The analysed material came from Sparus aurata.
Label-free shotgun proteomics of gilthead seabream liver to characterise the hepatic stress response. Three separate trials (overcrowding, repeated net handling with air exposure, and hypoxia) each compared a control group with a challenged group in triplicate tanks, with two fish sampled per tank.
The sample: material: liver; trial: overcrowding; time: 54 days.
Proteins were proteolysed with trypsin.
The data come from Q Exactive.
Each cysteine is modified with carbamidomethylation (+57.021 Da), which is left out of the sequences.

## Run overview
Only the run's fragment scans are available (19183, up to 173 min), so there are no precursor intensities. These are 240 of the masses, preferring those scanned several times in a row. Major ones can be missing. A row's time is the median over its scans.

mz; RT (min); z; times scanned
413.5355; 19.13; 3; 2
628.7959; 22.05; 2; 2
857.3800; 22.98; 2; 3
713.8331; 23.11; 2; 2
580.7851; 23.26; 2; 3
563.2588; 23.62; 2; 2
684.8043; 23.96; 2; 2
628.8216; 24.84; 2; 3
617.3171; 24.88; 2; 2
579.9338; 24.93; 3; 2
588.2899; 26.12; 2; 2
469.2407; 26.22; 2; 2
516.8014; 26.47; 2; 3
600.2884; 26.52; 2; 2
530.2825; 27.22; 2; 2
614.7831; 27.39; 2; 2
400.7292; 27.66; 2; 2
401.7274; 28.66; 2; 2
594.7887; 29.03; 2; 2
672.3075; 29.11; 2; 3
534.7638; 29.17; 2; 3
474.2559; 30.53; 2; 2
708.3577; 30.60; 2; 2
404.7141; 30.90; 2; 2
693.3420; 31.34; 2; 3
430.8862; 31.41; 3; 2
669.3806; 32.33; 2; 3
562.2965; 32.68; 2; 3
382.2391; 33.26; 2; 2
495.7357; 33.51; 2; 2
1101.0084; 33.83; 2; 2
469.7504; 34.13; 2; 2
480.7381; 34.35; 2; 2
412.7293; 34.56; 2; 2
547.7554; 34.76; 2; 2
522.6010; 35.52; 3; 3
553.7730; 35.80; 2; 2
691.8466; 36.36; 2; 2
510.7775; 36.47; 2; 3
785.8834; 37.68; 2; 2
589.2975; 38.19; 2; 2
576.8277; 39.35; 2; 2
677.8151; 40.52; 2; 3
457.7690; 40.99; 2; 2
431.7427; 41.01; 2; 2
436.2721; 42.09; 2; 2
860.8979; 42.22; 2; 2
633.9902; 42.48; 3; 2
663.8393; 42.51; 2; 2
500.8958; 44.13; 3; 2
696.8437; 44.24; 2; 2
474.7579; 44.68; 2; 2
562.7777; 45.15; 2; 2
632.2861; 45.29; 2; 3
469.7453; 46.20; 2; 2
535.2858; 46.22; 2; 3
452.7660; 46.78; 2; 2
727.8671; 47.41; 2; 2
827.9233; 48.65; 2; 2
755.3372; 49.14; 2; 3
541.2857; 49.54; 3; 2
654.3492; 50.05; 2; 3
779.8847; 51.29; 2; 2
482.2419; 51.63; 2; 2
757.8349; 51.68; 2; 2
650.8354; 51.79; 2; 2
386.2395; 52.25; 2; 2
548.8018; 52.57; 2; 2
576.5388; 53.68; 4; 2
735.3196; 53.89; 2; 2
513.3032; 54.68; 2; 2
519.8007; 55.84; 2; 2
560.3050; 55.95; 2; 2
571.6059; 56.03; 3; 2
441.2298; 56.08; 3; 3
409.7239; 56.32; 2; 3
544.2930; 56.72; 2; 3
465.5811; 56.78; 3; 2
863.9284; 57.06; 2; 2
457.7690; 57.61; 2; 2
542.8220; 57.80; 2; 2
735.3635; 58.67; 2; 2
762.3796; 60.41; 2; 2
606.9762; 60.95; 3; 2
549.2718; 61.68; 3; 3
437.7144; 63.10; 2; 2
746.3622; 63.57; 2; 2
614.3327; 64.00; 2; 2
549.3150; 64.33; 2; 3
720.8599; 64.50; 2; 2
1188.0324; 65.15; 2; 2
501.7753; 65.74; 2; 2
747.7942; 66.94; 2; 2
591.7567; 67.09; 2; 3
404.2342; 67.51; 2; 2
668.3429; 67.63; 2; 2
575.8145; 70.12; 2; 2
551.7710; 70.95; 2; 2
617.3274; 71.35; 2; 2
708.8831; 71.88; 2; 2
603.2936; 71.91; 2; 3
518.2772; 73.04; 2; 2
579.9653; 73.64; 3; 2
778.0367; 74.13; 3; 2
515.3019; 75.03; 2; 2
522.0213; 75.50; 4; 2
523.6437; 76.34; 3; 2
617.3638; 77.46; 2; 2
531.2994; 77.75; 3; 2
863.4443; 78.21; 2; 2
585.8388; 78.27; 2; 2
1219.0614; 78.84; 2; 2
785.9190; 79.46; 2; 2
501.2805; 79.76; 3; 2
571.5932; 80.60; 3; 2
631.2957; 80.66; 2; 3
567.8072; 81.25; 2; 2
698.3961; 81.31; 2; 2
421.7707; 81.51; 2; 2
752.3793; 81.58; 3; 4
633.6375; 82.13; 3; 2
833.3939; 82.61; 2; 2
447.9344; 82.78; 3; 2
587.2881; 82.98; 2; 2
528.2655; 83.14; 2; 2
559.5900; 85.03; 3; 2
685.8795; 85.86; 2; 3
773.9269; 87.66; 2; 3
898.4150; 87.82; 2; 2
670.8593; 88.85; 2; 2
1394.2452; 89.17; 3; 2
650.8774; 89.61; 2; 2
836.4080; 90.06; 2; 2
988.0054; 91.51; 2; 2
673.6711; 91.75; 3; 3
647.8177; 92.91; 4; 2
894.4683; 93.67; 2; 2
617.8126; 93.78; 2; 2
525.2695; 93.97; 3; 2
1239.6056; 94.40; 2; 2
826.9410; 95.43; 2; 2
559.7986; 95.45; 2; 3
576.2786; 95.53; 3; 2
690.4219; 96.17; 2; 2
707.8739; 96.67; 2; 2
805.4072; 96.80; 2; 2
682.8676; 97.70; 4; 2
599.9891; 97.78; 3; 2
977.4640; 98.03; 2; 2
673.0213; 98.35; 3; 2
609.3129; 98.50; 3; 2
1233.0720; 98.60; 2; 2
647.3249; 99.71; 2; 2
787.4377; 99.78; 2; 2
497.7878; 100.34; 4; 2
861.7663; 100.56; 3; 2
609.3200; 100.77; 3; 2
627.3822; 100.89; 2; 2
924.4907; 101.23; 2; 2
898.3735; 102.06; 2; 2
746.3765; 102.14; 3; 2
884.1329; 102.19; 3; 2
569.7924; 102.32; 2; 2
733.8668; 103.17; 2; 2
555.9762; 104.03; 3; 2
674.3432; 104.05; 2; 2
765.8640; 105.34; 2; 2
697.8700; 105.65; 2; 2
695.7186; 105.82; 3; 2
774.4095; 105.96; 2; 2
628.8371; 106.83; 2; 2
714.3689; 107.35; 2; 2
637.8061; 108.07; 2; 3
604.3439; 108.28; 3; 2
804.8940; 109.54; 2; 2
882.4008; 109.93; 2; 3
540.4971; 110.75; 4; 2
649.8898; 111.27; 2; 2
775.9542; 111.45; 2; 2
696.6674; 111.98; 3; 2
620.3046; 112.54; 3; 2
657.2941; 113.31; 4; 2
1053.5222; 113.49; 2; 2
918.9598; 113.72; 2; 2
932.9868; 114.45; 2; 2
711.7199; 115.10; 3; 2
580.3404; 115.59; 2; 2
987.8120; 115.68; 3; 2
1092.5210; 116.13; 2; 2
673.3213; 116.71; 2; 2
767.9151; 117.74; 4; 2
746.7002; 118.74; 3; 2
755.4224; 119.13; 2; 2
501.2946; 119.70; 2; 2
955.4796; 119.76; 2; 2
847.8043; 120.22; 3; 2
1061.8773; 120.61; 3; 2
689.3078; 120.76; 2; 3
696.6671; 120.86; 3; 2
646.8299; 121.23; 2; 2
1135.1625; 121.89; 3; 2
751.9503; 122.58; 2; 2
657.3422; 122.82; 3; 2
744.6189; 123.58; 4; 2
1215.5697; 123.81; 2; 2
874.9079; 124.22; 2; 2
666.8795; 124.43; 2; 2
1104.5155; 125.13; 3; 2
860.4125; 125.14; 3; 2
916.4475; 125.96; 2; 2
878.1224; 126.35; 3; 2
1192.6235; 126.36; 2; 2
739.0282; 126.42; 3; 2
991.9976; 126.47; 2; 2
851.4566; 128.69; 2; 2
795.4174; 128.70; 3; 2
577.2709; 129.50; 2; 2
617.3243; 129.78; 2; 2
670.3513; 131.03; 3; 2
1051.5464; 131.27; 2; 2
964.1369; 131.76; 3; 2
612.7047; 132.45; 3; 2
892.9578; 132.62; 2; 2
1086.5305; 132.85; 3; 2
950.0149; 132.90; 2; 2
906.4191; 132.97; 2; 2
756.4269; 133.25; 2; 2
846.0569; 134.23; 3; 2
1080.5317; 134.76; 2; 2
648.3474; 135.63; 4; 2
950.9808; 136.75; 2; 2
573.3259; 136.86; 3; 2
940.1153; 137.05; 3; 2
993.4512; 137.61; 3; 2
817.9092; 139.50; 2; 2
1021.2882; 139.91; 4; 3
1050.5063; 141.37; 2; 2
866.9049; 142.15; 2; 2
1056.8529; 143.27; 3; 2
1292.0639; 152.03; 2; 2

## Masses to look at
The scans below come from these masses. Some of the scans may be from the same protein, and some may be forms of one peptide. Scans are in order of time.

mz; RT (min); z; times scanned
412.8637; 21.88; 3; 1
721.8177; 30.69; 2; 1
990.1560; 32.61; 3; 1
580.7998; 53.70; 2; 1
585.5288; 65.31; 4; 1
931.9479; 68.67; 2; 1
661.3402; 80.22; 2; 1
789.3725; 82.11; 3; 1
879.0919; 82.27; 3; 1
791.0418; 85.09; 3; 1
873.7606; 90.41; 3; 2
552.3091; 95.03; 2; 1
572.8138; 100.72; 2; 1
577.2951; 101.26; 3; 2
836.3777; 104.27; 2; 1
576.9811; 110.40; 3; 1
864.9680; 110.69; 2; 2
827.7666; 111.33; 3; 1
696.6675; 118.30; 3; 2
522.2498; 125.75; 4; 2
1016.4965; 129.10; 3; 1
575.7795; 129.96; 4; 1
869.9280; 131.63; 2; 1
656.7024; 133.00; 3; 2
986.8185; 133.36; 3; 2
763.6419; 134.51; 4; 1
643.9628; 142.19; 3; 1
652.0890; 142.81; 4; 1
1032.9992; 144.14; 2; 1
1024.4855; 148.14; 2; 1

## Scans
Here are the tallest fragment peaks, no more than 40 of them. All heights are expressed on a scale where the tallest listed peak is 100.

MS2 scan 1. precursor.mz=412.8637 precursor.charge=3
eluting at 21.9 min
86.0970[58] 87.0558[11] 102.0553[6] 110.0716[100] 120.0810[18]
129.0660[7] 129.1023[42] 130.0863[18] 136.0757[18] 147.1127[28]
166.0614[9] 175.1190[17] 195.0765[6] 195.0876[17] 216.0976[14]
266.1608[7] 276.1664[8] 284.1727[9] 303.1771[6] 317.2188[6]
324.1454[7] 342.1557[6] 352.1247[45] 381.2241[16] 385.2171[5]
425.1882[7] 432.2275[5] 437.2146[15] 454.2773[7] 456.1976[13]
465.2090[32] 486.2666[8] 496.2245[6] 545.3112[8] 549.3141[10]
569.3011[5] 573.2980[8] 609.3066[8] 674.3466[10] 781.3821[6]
Peaks accounted for: imm(L/I) 86.0970; imm(N) 87.0558; imm(H) 110.0716; imm(F) 120.0810; y1-H2O 129.1023; y1-NH3 130.0863; y1 147.1127; b2 195.0876; y3 317.2188; b3-H2O 324.1454; b3 342.1557; y4 454.2773; b4 456.1976; y5 569.3011; y7 781.3821
Leading candidate: HGFNPDDHGLK
Confidence in the match: near certain
Source protein: ASPSCR1 tether for SLC2A4, UBX domain containing (aspscr1, A0A671TLF3)

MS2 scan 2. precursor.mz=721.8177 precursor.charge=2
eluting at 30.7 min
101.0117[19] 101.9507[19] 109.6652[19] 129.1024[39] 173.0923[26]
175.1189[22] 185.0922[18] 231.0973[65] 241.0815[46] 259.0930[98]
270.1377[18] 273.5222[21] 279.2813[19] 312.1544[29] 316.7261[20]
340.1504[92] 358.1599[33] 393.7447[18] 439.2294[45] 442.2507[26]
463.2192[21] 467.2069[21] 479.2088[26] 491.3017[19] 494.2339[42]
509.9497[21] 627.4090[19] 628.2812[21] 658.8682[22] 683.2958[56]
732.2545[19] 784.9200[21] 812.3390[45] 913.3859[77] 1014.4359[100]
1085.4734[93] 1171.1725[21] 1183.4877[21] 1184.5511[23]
Peaks accounted for: AT internal 173.0923; y1 175.1189; a2 231.0973; b2-H2O 241.0815; b2 259.0930; b3-H2O 340.1504; b3 358.1599; y3 439.2294; y5 683.2958; y6 812.3390; y7 913.3859; y8 1014.4359; y9 1085.4734; y10 1184.5511
Leading candidate: EEVATTEEDTYR
Confidence in the match: near certain
Source protein: Metalloendopeptidase (LOC115580127, A0A671UHR6)

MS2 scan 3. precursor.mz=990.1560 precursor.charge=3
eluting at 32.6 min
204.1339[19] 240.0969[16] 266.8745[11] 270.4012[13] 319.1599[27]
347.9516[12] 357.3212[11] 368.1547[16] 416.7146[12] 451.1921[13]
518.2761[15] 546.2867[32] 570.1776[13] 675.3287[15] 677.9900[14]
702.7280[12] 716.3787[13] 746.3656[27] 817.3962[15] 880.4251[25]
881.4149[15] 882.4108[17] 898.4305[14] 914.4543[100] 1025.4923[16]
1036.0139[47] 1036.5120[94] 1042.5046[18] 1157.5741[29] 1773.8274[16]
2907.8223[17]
Peaks accounted for: y2 204.1339; y3 319.1599; y6 546.2867; y7 675.3287; y8 746.3656; y9 817.3962; b8-H2O 880.4251; b8-NH3 881.4149; b8-NH3 M+1 882.4108; b8 898.4305; y10 914.4543; y11-NH3 1025.4923; y20(2+) 1036.0139; y20(2+) M+1 1036.5120; y11 1042.5046
Leading candidate: VGQQQQQTPPPPQQQQQQPAAEGAVN[Deamidated]GK
Confidence in the match: very likely
Source protein: Heterogeneous nuclear ribonucleoprotein M (HNRNPM, A0A671YYM3)

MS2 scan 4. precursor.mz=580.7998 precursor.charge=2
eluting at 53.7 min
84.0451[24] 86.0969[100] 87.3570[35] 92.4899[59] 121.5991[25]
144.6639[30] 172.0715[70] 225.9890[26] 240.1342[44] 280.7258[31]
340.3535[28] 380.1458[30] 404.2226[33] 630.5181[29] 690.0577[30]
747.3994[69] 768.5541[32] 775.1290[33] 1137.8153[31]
Peaks accounted for: imm(E-H2O) 84.0451; imm(L/I) 86.0969; b2 172.0715; y3 404.2226; y6 747.3994
Leading candidate: GNLETELTQR
Confidence in the match: very likely
Source protein: Sodium/potassium-transporting ATPase subunit beta (ATP1B1, A0A671UZW6)

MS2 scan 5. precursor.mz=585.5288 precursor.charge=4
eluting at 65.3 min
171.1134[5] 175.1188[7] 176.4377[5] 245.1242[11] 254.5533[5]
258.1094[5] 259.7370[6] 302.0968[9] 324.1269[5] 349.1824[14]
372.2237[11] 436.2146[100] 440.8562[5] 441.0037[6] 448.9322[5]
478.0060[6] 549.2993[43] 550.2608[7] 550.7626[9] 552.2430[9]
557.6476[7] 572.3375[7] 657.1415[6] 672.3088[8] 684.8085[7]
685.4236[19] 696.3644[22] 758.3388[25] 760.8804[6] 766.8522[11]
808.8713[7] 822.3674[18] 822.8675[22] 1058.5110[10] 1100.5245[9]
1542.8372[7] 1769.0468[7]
Peaks accounted for: b2 171.1134; y1 175.1188; y2-NH3 245.1242; EQ internal 258.1094; N[Deamidated]EG internal 302.0968; y3 349.1824; y4 436.2146; y5 549.2993; b9(2+) 550.2608; b9(2+) M+1 550.7626; b5 552.2430; b12-H2O(2+) 684.8085; y6 696.3644; b13(2+) 758.3388; b14(2+) 822.3674; b14(2+) M+1 822.8675
Leading candidate: LGEHDIYRN[Deamidated]EGTEQFISSSR
Confidence in the match: very likely
Source protein: trypsin (LOC115566653, A0A671WLF8)

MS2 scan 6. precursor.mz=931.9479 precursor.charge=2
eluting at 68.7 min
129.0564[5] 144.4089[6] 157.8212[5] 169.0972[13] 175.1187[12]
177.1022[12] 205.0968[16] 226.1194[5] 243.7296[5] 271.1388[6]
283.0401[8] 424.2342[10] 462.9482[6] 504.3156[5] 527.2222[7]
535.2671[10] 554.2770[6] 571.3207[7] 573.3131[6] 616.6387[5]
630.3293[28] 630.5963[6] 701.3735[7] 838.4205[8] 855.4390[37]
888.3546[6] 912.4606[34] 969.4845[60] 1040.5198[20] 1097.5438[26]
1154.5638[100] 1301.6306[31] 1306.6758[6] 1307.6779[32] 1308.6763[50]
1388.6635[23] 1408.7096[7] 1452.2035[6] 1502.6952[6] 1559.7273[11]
Peaks accounted for: y1 175.1187; a2 177.1022; b2 205.0968; PGA internal 226.1194; VGN internal 271.1388; y5 573.3131; y6 630.3293; y7 701.3735; y9-NH3 838.4205; y9 855.4390; y10 912.4606; y11 969.4845; y12 1040.5198; y13 1097.5438; y14 1154.5638; y15 1301.6306; y16 1388.6635; y17 1502.6952; y18 1559.7273
Leading candidate: GFVGNSFGGAGGPGAGGNNIR
Confidence in the match: near certain
Source protein: Heterogeneous nuclear ribonucleoprotein M (HNRNPM, A0A671YYM3)

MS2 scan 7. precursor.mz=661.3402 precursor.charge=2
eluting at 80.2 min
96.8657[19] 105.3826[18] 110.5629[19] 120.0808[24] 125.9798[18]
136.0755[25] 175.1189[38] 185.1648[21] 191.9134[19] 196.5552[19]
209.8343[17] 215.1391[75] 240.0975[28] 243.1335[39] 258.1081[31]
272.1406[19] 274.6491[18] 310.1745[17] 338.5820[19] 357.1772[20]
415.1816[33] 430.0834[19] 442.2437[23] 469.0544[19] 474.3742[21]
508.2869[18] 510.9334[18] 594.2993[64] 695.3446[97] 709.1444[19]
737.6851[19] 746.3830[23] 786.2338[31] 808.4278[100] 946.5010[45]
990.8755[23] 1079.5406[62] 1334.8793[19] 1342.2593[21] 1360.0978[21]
Peaks accounted for: imm(F) 120.0808; y1 175.1189; a2 215.1391; b2 243.1335; b4 415.1816; y5 594.2993; y6 695.3446; y7 808.4278; y10 1079.5406
Leading candidate: LEGDVLTGTFNR
Confidence in the match: near certain
Source protein: Cellular retinoic acid-binding protein 1 (FABP2, A0A671WDA2)

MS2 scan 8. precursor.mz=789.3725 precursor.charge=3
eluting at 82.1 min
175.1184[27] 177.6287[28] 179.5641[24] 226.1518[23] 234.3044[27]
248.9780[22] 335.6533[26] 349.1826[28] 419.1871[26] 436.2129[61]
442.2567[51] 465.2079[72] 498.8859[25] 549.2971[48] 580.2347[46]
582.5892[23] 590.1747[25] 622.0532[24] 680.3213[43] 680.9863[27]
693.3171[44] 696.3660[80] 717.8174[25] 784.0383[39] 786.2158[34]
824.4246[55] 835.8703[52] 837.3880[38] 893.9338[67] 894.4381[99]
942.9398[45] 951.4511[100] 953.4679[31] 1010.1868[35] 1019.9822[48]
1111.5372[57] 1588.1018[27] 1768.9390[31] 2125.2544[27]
Against scan 5, the neutral mass is about 27.01 Da heavier. The peaks in common include that scan's y1, y3, y4, y5 and y6. Moved by the same mass, divided by the ion's charge: scan 5's b14(2+) to 835.8703.
Peaks accounted for: y1 175.1184; y3 349.1826; y4-NH3 419.1871; y4 436.2129; b4 465.2079; y5 549.2971; b5 580.2347; y17(3+) 680.3213; b6 693.3171; y6 696.3660; y7 824.4246; b14(2+) 835.8703; y14(2+) 837.3880; y15(2+) 893.9338; y15(2+) M+1 894.4381; y16-NH3(2+) 942.9398; y16(2+) 951.4511; y8 953.4679; y17(2+) 1019.9822; y10 1111.5372
Leading candidate: [Formyl]-LGEHDIYRNEGTEQFISSSR
Confidence in the match: very likely
Source protein: trypsin (LOC115566653, A0A671WLF8)

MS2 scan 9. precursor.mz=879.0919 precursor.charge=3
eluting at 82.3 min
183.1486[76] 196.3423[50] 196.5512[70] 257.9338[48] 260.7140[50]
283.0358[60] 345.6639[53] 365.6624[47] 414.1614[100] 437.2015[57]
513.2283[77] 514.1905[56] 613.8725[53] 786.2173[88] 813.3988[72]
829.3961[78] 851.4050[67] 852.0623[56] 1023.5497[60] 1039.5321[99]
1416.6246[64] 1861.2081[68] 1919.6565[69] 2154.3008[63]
Peaks accounted for: b6(2+) 365.6624; b7 829.3961; b9 1039.5321
Leading candidate: NNRPTM[Oxidation]VPIPDSNVSFGQATQMSK
Confidence in the match: toss-up
Also possible: NNRPTMVPIPDSNVSFGQATQM[Oxidation]SK (long shot)
The doubt is over which residue is modified.
Source protein: Metalloendopeptidase (LOC115580127, A0A671UHR6), if the peptide is right

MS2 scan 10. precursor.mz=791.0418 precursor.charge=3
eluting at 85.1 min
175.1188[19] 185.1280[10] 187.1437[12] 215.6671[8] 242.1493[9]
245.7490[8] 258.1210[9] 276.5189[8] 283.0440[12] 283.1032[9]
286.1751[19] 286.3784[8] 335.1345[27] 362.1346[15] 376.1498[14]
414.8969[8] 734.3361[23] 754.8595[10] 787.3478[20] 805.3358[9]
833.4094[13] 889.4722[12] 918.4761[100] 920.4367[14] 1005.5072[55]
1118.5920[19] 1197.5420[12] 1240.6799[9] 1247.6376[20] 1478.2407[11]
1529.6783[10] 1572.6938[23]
Peaks accounted for: y1 175.1188; b2 185.1280; b3 286.1751; PYD internal 376.1498; y5 734.3361; y6 833.4094; y7 920.4367; y9 1197.5420; y12 1572.6938
Leading candidate: IATLNQGTPYDYNSVMQYHR
Confidence in the match: very likely
Source protein: Metalloendopeptidase (LOC115580129, A0A671UKZ9)

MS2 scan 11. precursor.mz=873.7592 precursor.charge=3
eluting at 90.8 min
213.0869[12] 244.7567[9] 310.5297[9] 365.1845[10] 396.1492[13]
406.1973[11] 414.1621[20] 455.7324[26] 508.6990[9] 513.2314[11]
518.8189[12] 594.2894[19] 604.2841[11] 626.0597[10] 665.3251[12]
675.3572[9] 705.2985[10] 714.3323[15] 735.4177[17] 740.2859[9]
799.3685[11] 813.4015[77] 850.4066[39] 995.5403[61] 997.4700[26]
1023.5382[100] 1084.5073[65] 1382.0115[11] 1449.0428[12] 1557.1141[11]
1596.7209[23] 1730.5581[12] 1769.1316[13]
Peaks accounted for: PD internal 213.0869; y3 365.1845; PDSN internal 414.1621; b8(2+) 455.7324; PDSNV internal 513.2314; y5 594.2894; y6 665.3251; b6 714.3323; b7 813.4015; y8 850.4066; a9 995.5403; y9 997.4700; b9 1023.5382; y10 1084.5073; y15 1596.7209
Leading candidate: NNRPTMVPIPDSNVSFGQATQMSK
Confidence in the match: very likely
Source protein: Metalloendopeptidase (LOC115580127, A0A671UHR6)

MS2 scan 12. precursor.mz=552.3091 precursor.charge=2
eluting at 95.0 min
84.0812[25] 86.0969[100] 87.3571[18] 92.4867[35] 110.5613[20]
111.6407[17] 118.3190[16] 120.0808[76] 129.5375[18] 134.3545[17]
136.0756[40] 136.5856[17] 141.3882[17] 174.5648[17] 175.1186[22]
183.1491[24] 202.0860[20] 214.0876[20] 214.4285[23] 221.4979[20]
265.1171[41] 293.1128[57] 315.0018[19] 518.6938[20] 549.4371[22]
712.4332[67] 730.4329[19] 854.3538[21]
Peaks accounted for: imm(L/I) 86.0969; imm(Y) 136.0756; y1 175.1186; a2 265.1171; b2 293.1128; y6 712.4332
Leading candidate: YEVPDVLIR
Confidence in the match: very likely
Source protein: Neutral alpha-glucosidase AB (GANAB, A0A671WPC5)

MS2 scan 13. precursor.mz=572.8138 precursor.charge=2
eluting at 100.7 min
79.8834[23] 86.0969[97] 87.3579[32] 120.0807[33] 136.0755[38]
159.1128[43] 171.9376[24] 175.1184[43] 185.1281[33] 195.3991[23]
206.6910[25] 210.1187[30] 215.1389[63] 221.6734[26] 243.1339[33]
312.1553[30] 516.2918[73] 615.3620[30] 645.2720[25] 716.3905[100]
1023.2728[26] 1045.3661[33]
Peaks accounted for: imm(L/I) 86.0969; y1 175.1184; a2 215.1389; b2 243.1339; b3-H2O 312.1553; y6 716.3905
Leading candidate: ELSVGELLER
Confidence in the match: very likely
Source protein: Metalloendopeptidase (LOC115580127, A0A671UHR6)

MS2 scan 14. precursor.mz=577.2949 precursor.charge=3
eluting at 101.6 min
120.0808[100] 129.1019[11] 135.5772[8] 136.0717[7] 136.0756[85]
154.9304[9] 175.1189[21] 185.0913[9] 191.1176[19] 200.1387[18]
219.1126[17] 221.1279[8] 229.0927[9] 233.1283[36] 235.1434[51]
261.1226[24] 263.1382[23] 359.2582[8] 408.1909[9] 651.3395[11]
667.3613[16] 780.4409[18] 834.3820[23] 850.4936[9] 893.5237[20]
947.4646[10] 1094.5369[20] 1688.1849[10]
Peaks accounted for: imm(F) 120.0808; imm(Y) 136.0756; y1 175.1189; PY-CO internal 233.1283; a2 235.1434; PY internal 261.1226; b2 263.1382; PYF internal 408.1909; y7 834.3820; y8 947.4646; y9 1094.5369
Leading candidate: VYIPYFIANHYSSR
Confidence in the match: very likely
Source protein: Metalloendopeptidase (LOC115580127, A0A671UHR6)

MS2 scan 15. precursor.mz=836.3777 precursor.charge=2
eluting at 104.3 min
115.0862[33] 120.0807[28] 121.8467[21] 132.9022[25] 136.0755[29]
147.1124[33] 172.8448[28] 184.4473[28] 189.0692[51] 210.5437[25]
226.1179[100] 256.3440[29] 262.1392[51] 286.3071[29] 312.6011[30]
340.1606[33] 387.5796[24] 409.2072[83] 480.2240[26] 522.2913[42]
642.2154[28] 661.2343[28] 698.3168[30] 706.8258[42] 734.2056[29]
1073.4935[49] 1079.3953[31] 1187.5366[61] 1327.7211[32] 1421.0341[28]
Peaks accounted for: imm(F) 120.0807; imm(Y) 136.0755; y1 147.1124; b2 189.0692; PQ internal 226.1179; y2 262.1392; PQN internal 340.1606; y3 409.2072; y4 522.2913; y12-NH3(2+) 698.3168; y12(2+) 706.8258; y9 1073.4935; y10 1187.5366
Leading candidate: MGAPQNGMAEYLFDK
Confidence in the match: near certain
Source protein: Ferritin (fth1a, A0A671TR55)

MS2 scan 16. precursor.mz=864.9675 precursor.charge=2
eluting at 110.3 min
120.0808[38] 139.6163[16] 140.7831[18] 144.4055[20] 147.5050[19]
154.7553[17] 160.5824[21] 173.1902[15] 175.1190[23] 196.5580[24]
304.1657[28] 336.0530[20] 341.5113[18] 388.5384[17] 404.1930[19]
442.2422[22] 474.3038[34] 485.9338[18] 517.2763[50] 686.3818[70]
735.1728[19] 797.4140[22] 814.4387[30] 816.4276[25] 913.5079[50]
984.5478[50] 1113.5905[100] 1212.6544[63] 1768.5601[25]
Peaks accounted for: imm(F) 120.0808; y1 175.1190; b3 304.1657; y4 474.3038; b6 517.2763; y6 686.3818; y7-NH3 797.4140; y7 814.4387; b9 816.4276; y8 913.5079; y9 984.5478; y10 1113.5905; y11 1212.6544
Leading candidate: GVFAAAVEAVQPDTVVR
Confidence in the match: near certain
Source protein: Glycerate kinase (GLYCTK, A0A671W8V3)

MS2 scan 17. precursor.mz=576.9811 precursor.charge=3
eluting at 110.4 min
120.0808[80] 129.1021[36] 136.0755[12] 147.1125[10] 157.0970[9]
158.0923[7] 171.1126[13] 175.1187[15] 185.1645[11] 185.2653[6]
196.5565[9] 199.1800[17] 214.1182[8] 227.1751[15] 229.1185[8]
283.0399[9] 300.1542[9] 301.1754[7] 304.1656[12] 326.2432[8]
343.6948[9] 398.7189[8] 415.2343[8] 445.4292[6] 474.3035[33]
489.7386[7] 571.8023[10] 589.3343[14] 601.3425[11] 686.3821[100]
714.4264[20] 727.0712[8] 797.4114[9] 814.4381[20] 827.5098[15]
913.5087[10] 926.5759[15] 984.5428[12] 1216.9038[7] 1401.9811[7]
The same neutral mass as scan 16, at another charge and at about the same time. The peaks in common include scan 16's b3, y1, y4, y6, y7, y8 and y9.
Peaks accounted for: imm(F) 120.0808; a2 129.1021; b2 157.0970; y1-NH3 158.0923; AV internal 171.1126; y1 175.1187; AAA internal 214.1182; VE internal 229.1185; AVE internal 300.1542; b3 304.1656; y6(2+) 343.6948; y7-H2O(2+) 398.7189; y4 474.3035; y5 589.3343; y6 686.3821; y7-NH3 797.4114; y7 814.4381; y8 913.5087; y9 984.5428
Leading candidate: GVFAAAVEAVQPDTVVR
Confidence in the match: near certain
Source protein: Glycerate kinase (GLYCTK, A0A671W8V3)

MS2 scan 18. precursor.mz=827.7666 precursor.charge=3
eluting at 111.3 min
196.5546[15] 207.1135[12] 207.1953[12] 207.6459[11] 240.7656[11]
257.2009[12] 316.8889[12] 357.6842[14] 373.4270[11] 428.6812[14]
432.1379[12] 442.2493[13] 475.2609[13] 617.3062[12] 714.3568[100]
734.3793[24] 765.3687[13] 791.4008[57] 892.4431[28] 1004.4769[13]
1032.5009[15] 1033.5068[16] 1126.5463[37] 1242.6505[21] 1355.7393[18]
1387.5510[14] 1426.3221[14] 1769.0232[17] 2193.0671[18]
Peaks accounted for: y4 475.2609; y7 734.3793; y8 791.4008; y9 892.4431; b11 1032.5009; b11 M+1 1033.5068; y11 1126.5463; b13 1242.6505; b14 1355.7393
Leading candidate: AGN[Deamidated]ALVGHPDVPLISFTGSTATAQR
Confidence in the match: likely
Source protein: 2-aminomuconic semialdehyde dehydrogenase (ALDH8A1, A0A671W9X5), if the peptide is right

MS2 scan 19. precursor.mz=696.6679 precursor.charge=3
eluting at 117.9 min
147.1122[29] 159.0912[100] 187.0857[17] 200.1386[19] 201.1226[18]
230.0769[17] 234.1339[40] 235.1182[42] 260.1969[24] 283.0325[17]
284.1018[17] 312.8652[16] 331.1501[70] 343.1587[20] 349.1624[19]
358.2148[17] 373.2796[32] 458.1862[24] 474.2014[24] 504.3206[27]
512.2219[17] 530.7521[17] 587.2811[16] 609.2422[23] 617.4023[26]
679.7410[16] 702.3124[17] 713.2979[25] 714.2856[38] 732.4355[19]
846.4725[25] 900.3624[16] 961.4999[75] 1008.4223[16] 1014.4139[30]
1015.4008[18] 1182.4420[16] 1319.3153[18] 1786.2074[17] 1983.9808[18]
Peaks accounted for: y1 147.1122; imm(W) 159.0912; DN internal 230.0769; b2 235.1182; y2 260.1969; b3-H2O 331.1501; NID internal 343.1587; b3 349.1624; IML internal 358.2148; y3 373.2796; IDND internal 458.1862; NDIM internal 474.2014; y4 504.3206; b4 512.2219; b5-H2O 609.2422; y5 617.4023; b6 714.2856; y6 732.4355; y7 846.4725; b7 900.3624; y8 961.4999; b8 1014.4139
Leading candidate: HPNYN[Deamidated]SWNIDNDIMLIK
Confidence in the match: very likely
Source protein: trypsin (LOC115566653, A0A671WLF8)

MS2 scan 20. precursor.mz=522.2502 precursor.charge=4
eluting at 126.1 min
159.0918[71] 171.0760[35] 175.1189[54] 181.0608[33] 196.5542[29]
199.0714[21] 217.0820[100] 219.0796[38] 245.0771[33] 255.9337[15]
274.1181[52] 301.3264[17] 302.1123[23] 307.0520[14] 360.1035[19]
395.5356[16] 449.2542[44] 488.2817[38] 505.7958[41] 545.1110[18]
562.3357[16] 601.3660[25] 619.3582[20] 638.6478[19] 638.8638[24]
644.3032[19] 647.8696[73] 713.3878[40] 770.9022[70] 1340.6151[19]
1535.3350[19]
Peaks accounted for: imm(W) 159.0918; y1 175.1189; a2 217.0820; b2 245.0771; DW-CO internal 274.1181; DW internal 302.1123; b3 360.1035; y7(2+) 449.2542; y8(2+) 505.7958; y9(2+) 562.3357; y10(2+) 619.3582; y11-H2O(2+) 638.8638; y11(2+) 647.8696; y12(2+) 713.3878; y13(2+) 770.9022
Leading candidate: DEDWDMGNIIHTLTNRR
Confidence in the match: near certain
Source protein: 1,4-alpha-glucan branching enzyme (GBE1, A0A671V463)

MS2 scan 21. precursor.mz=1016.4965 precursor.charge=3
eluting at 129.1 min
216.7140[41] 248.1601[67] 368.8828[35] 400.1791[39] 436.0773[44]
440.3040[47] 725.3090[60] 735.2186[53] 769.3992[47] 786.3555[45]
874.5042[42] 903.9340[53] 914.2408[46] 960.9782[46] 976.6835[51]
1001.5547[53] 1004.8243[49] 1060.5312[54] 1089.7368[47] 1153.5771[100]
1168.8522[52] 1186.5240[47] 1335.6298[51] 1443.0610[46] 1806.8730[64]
Peaks accounted for: y2 248.1601; PSTN internal 400.1791; b7-NH3 725.3090; y17(2+) 903.9340; y9 1001.5547; y20(2+) 1060.5312; y21(2+) 1153.5771; y17 1806.8730
Leading candidate: QDPSTNVWSLITTGTTNDDGRCPGLITK
Confidence in the match: toss-up
Source protein: 5-hydroxyisourate hydrolase (LOC115580264, A0A671UUY3), if the peptide is right

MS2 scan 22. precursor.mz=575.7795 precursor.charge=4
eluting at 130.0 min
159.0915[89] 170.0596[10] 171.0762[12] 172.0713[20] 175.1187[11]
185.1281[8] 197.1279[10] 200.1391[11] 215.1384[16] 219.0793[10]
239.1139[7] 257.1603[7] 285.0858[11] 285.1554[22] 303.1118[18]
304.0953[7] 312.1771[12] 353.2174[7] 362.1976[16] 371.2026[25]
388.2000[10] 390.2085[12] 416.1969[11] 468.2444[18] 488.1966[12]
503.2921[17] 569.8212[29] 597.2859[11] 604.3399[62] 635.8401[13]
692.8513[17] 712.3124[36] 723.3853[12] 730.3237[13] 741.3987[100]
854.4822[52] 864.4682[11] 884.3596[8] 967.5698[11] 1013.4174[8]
Peaks accounted for: imm(W) 159.0915; GN internal 172.0713; y1 175.1187; a2 215.1384; HT internal 239.1139; GNI internal 285.1554; MGN internal 303.1118; DMG internal 304.0953; b3-H2O 353.2174; y6-H2O(2+) 362.1976; y6(2+) 371.2026; y3 390.2085; MGNI internal 416.1969; b4-H2O 468.2444; KDED internal 488.1966; y4 503.2921; y10(2+) 569.8212; b5-H2O 597.2859; y5 604.3399; y12(2+) 692.8513; b6-H2O 712.3124; y6-H2O 723.3853; b6 730.3237; y6 741.3987; y7 854.4822; y8 967.5698; b8-H2O 1013.4174
Leading candidate: ELKDEDWDMGNIIHTLTNR
Confidence in the match: near certain
Source protein: 1,4-alpha-glucan branching enzyme (GBE1, A0A671V463)

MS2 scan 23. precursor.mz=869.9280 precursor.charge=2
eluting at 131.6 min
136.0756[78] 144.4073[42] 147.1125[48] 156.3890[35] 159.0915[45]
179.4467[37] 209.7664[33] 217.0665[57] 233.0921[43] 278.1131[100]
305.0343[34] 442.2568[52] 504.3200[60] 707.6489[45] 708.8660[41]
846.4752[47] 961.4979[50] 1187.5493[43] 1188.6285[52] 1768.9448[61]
Compared with scan 19, this peptide measures about 349.14 Da lighter. Shared peaks include scan 19's y1, y4, y7 and y8.
Peaks accounted for: imm(Y) 136.0756; y1 147.1125; imm(W) 159.0915; b2 278.1131; y4 504.3200; y7 846.4752; y8 961.4979; y10 1188.6285
Leading candidate: YNSWNIDNDIMLIK
Confidence in the match: very likely
Source protein: trypsin (LOC115566653, A0A671WLF8)

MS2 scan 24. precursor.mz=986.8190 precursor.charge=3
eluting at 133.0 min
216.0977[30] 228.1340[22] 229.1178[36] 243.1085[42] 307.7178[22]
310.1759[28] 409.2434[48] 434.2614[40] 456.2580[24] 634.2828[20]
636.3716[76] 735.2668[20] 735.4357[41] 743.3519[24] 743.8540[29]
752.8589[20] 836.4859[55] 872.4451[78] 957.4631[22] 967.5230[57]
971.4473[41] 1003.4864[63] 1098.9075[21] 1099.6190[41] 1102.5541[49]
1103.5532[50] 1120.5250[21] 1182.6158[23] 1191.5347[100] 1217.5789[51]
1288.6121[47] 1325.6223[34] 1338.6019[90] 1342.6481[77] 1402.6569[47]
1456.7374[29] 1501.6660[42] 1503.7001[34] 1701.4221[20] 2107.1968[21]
Peaks accounted for: nothing assigned
Leading candidate: no reliable match

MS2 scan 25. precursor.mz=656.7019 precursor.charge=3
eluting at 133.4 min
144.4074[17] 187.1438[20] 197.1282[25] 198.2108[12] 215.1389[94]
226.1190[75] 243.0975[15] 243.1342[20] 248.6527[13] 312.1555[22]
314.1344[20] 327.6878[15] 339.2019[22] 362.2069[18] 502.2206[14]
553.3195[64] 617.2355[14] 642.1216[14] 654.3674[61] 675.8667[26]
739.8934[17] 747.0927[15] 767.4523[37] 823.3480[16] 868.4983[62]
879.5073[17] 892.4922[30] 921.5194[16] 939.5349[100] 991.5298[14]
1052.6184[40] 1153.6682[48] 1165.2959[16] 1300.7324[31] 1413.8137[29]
Peaks accounted for: a2 215.1389; PQ internal 226.1190; b2 243.1342; y4(2+) 248.6527; b3-H2O 312.1555; y6(2+) 327.6878; PQL internal 339.2019; LFT internal 362.2069; y5 553.3195; y6 654.3674; y7 767.4523; y8 868.4983; y9-H2O 921.5194; y9 939.5349; y10 1052.6184; y11 1153.6682; y12 1300.7324; y13 1413.8137
Leading candidate: EISPQLFTIATLTGHAIR
Confidence in the match: near certain
Source protein: Zgc:152830 (zgc:152830, A0A671U9K6)

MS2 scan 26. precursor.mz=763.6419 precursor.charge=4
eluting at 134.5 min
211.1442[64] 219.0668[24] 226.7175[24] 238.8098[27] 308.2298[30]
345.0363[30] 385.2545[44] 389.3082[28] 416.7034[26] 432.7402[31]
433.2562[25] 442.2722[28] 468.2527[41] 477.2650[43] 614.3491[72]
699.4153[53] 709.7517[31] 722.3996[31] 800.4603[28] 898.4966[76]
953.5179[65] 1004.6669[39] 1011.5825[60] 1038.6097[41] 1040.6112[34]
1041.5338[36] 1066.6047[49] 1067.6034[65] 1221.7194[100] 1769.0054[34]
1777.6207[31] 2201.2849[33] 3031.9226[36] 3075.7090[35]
Peaks accounted for: y3 385.2545; y6 699.4153; y7 800.4603; b10 1041.5338
Leading candidate: IYEAHVGIASPESTIASYTNFTTNVLPR
Confidence in the match: toss-up
Source protein: 1,4-alpha-glucan branching enzyme (GBE1, A0A671V463), if the peptide is right
Likely interfering peptide: YRLPPGPTALPLIGNLPQLEK/3 at m/z 763.11, with b3 433.2562; y5 614.3491; y8 898.4966; b9 953.5179; y9 1011.5825; b10 1066.6047; y11 1221.7194

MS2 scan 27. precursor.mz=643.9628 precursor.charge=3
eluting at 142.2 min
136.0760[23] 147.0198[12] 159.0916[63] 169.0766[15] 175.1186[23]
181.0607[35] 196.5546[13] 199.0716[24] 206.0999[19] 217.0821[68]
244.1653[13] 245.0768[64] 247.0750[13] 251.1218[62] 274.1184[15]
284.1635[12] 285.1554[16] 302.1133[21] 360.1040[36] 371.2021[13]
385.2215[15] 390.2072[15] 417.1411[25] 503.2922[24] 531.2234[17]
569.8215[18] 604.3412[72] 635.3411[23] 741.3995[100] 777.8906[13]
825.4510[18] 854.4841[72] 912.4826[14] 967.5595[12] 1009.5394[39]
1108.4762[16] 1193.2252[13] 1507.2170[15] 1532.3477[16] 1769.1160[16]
Against scan 20, the neutral mass is about 156.11 Da lighter. The peaks in common include that scan's b2, b3 and y1. Shifted by that mass, divided by the ion's charge: scan 20's y7(2+) to 371.2021 (y6(2+) here), y11(2+) to 569.8215 (y10(2+) here), y12(2+) to 635.3411 (y11(2+) here).
Peaks accounted for: imm(W) 159.0916; y1 175.1186; a2 217.0821; b2 245.0768; DM internal 247.0750; DW-CO internal 274.1184; GNI internal 285.1554; DW internal 302.1133; b3 360.1040; y6(2+) 371.2021; y3 390.2072; DWD internal 417.1411; y4 503.2922; y10(2+) 569.8215; y5 604.3412; y11(2+) 635.3411; y6 741.3995; y7 854.4841; y8 967.5595
Leading candidate: DEDWDMGNIIHTLTNR
Confidence in the match: near certain
Source protein: 1,4-alpha-glucan branching enzyme (GBE1, A0A671V463)

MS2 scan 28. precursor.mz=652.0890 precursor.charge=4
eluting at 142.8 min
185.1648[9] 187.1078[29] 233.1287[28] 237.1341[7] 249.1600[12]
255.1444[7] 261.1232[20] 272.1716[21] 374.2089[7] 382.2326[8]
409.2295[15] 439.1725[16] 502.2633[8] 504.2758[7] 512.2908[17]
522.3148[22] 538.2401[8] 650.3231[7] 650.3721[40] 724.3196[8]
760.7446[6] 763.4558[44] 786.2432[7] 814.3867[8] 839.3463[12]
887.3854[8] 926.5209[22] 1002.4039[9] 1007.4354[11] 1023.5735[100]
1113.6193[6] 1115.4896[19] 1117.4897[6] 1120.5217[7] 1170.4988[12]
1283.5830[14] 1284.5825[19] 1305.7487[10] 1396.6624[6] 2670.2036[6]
Peaks accounted for: b2 187.1078; PY-CO internal 233.1287; VH internal 237.1341; y2-NH3 255.1444; PY internal 261.1232; y2 272.1716; LPY internal 374.2089; y6(2+) 382.2326; y3 409.2295; HWD internal 439.1725; PYIQ internal 502.2633; y8(2+) 512.2908; y4 522.3148; DWVH internal 538.2401; y5 650.3721; y6 763.4558; y7 926.5209; y8 1023.5735; b10-H2O 1283.5830; b10-H2O M+1 1284.5825
Leading candidate: SVIYDWVHWDPALPYIQIHPR
Confidence in the match: very likely
Source protein: 1,4-alpha-glucan branching enzyme (GBE1, A0A671V463)

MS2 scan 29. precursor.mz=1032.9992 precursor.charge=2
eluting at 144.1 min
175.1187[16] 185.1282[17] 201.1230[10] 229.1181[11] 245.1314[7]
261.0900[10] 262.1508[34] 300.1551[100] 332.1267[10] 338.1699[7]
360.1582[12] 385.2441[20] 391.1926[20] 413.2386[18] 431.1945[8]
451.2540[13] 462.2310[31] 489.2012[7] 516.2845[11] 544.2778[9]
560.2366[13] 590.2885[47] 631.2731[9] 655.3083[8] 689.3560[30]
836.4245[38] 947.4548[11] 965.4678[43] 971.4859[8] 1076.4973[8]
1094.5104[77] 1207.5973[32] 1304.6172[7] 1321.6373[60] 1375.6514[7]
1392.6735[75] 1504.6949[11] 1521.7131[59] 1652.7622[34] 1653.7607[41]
Peaks accounted for: y1 175.1187; b2 185.1282; DL-CO internal 201.1230; DL internal 229.1181; LM internal 245.1314; ME internal 261.0900; y2 262.1508; b3 300.1551; MEA internal 332.1267; DLM internal 360.1582; a4 385.2441; y3 391.1926; b4 413.2386; ADLM internal 431.1945; y4 462.2310; DLME internal 489.2012; a5 516.2845; b5 544.2778; y5 590.2885; b6-H2O 655.3083; y6 689.3560; y7 836.4245; y8-H2O 947.4548; y8 965.4678; b9 971.4859; y9-H2O 1076.4973; y9 1094.5104; y10 1207.5973; y11-NH3 1304.6172; y11 1321.6373; y12-NH3 1375.6514; y12 1392.6735; y13-NH3 1504.6949; y13 1521.7131; y14 1652.7622; y14 M+1 1653.7607
Leading candidate: LADLMEANLEEFVQAESR
Confidence in the match: near certain
Source protein: 2-aminomuconic semialdehyde dehydrogenase (ALDH8A1, A0A671W9X5)

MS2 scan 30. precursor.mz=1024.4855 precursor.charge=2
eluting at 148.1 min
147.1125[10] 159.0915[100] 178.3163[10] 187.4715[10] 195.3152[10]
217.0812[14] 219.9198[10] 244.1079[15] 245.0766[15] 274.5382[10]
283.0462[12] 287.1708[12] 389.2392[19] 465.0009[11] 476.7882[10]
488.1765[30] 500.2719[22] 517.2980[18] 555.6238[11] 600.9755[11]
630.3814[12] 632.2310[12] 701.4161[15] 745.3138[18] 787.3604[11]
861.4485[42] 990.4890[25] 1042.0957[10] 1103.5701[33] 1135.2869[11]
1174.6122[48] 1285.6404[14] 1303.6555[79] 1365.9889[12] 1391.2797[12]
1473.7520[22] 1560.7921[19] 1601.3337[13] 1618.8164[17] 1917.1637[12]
Peaks accounted for: y1 147.1125; imm(W) 159.0915; a2 217.0812; WG internal 244.1079; b2 245.0766; y3 389.2392; b4 488.1765; y4-NH3 500.2719; y4 517.2980; y5 630.3814; b6 632.2310; y6 701.4161; b7 745.3138; y7 861.4485; y8 990.4890; y9 1103.5701; y10 1174.6122; y11-H2O 1285.6404; y11 1303.6555; y13 1473.7520; y14 1560.7921
Leading candidate: DEWGSGIEALECALQLEK
Confidence in the match: near certain
Source protein: Ferritin (fth1a, A0A671TR55)

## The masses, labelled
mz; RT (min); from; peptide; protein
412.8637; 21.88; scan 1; HGFNPDDHGLK; aspscr1
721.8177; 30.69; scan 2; EEVATTEEDTYR; Metalloendopeptidase (A0A671UHR6)
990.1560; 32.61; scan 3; VGQQQQQTPPPPQQQQQQPAAEGAVN[Deamidated]GK; HNRNPM
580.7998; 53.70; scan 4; GNLETELTQR; ATP1B1
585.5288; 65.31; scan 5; LGEHDIYRN[Deamidated]EGTEQFISSSR; trypsin (A0A671WLF8)
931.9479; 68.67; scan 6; GFVGNSFGGAGGPGAGGNNIR; HNRNPM
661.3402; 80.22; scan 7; LEGDVLTGTFNR; FABP2
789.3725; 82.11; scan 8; [Formyl]-LGEHDIYRNEGTEQFISSSR; trypsin (A0A671WLF8)
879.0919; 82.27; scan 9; NNRPTM[Oxidation]VPIPDSNVSFGQATQMSK (only a guess); Metalloendopeptidase (A0A671UHR6), if the peptide is right
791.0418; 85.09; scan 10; IATLNQGTPYDYNSVMQYHR; Metalloendopeptidase (A0A671UKZ9)
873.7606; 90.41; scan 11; NNRPTMVPIPDSNVSFGQATQMSK; Metalloendopeptidase (A0A671UHR6)
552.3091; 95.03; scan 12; YEVPDVLIR; GANAB
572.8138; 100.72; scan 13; ELSVGELLER; Metalloendopeptidase (A0A671UHR6)
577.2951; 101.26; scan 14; VYIPYFIANHYSSR; Metalloendopeptidase (A0A671UHR6)
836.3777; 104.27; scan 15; MGAPQNGMAEYLFDK; fth1a
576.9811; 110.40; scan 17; GVFAAAVEAVQPDTVVR; GLYCTK
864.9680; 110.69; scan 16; GVFAAAVEAVQPDTVVR; GLYCTK
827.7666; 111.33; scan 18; AGN[Deamidated]ALVGHPDVPLISFTGSTATAQR (uncertain); ALDH8A1, if the peptide is right
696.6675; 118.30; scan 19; HPNYN[Deamidated]SWNIDNDIMLIK; trypsin (A0A671WLF8)
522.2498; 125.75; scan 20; DEDWDMGNIIHTLTNRR; GBE1
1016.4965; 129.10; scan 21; QDPSTNVWSLITTGTTNDDGRCPGLITK (uncertain); 5-hydroxyisourate hydrolase (A0A671UUY3), if the peptide is right
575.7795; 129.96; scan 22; ELKDEDWDMGNIIHTLTNR; GBE1
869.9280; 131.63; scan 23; YNSWNIDNDIMLIK; trypsin (A0A671WLF8)
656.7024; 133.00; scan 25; EISPQLFTIATLTGHAIR; Zgc:152830 (A0A671U9K6)
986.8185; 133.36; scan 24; unknown; -
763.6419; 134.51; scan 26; IYEAHVGIASPESTIASYTNFTTNVLPR (uncertain); GBE1, if the peptide is right
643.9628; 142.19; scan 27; DEDWDMGNIIHTLTNR; GBE1
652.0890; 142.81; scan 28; SVIYDWVHWDPALPYIQIHPR; GBE1
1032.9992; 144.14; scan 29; LADLMEANLEEFVQAESR; ALDH8A1
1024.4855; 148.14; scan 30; DEWGSGIEALECALQLEK; fth1a

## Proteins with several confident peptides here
- Scans 2, 11, 13 and 14: 4 peptides of Metalloendopeptidase (LOC115580127, A0A671UHR6). These scans cover residues 21-42, 89-102 and 233-256 of its 268 residues. Scan 9 may belong here too.
- Scans 3 and 6: 2 peptides of Heterogeneous nuclear ribonucleoprotein M (HNRNPM, A0A671YYM3). These scans cover residues 12-39 and 602-622 of its 702 residues.
- Scans 5, 8, 19 and 23: 3 peptides of trypsin (LOC115566653, A0A671WLF8). These scans cover residues 146-165 and 169-185 of its 317 residues.
- Scans 15 and 30: 2 peptides of Ferritin (fth1a, A0A671TR55). These scans cover residues 88-105 and 155-169 of its 177 residues.
- Scans 20, 22, 27 and 28: 4 peptides of 1,4-alpha-glucan branching enzyme (GBE1, A0A671V463). These scans cover residues 155-175 and 434-453 of its 689 residues. Scan 26 may belong here too.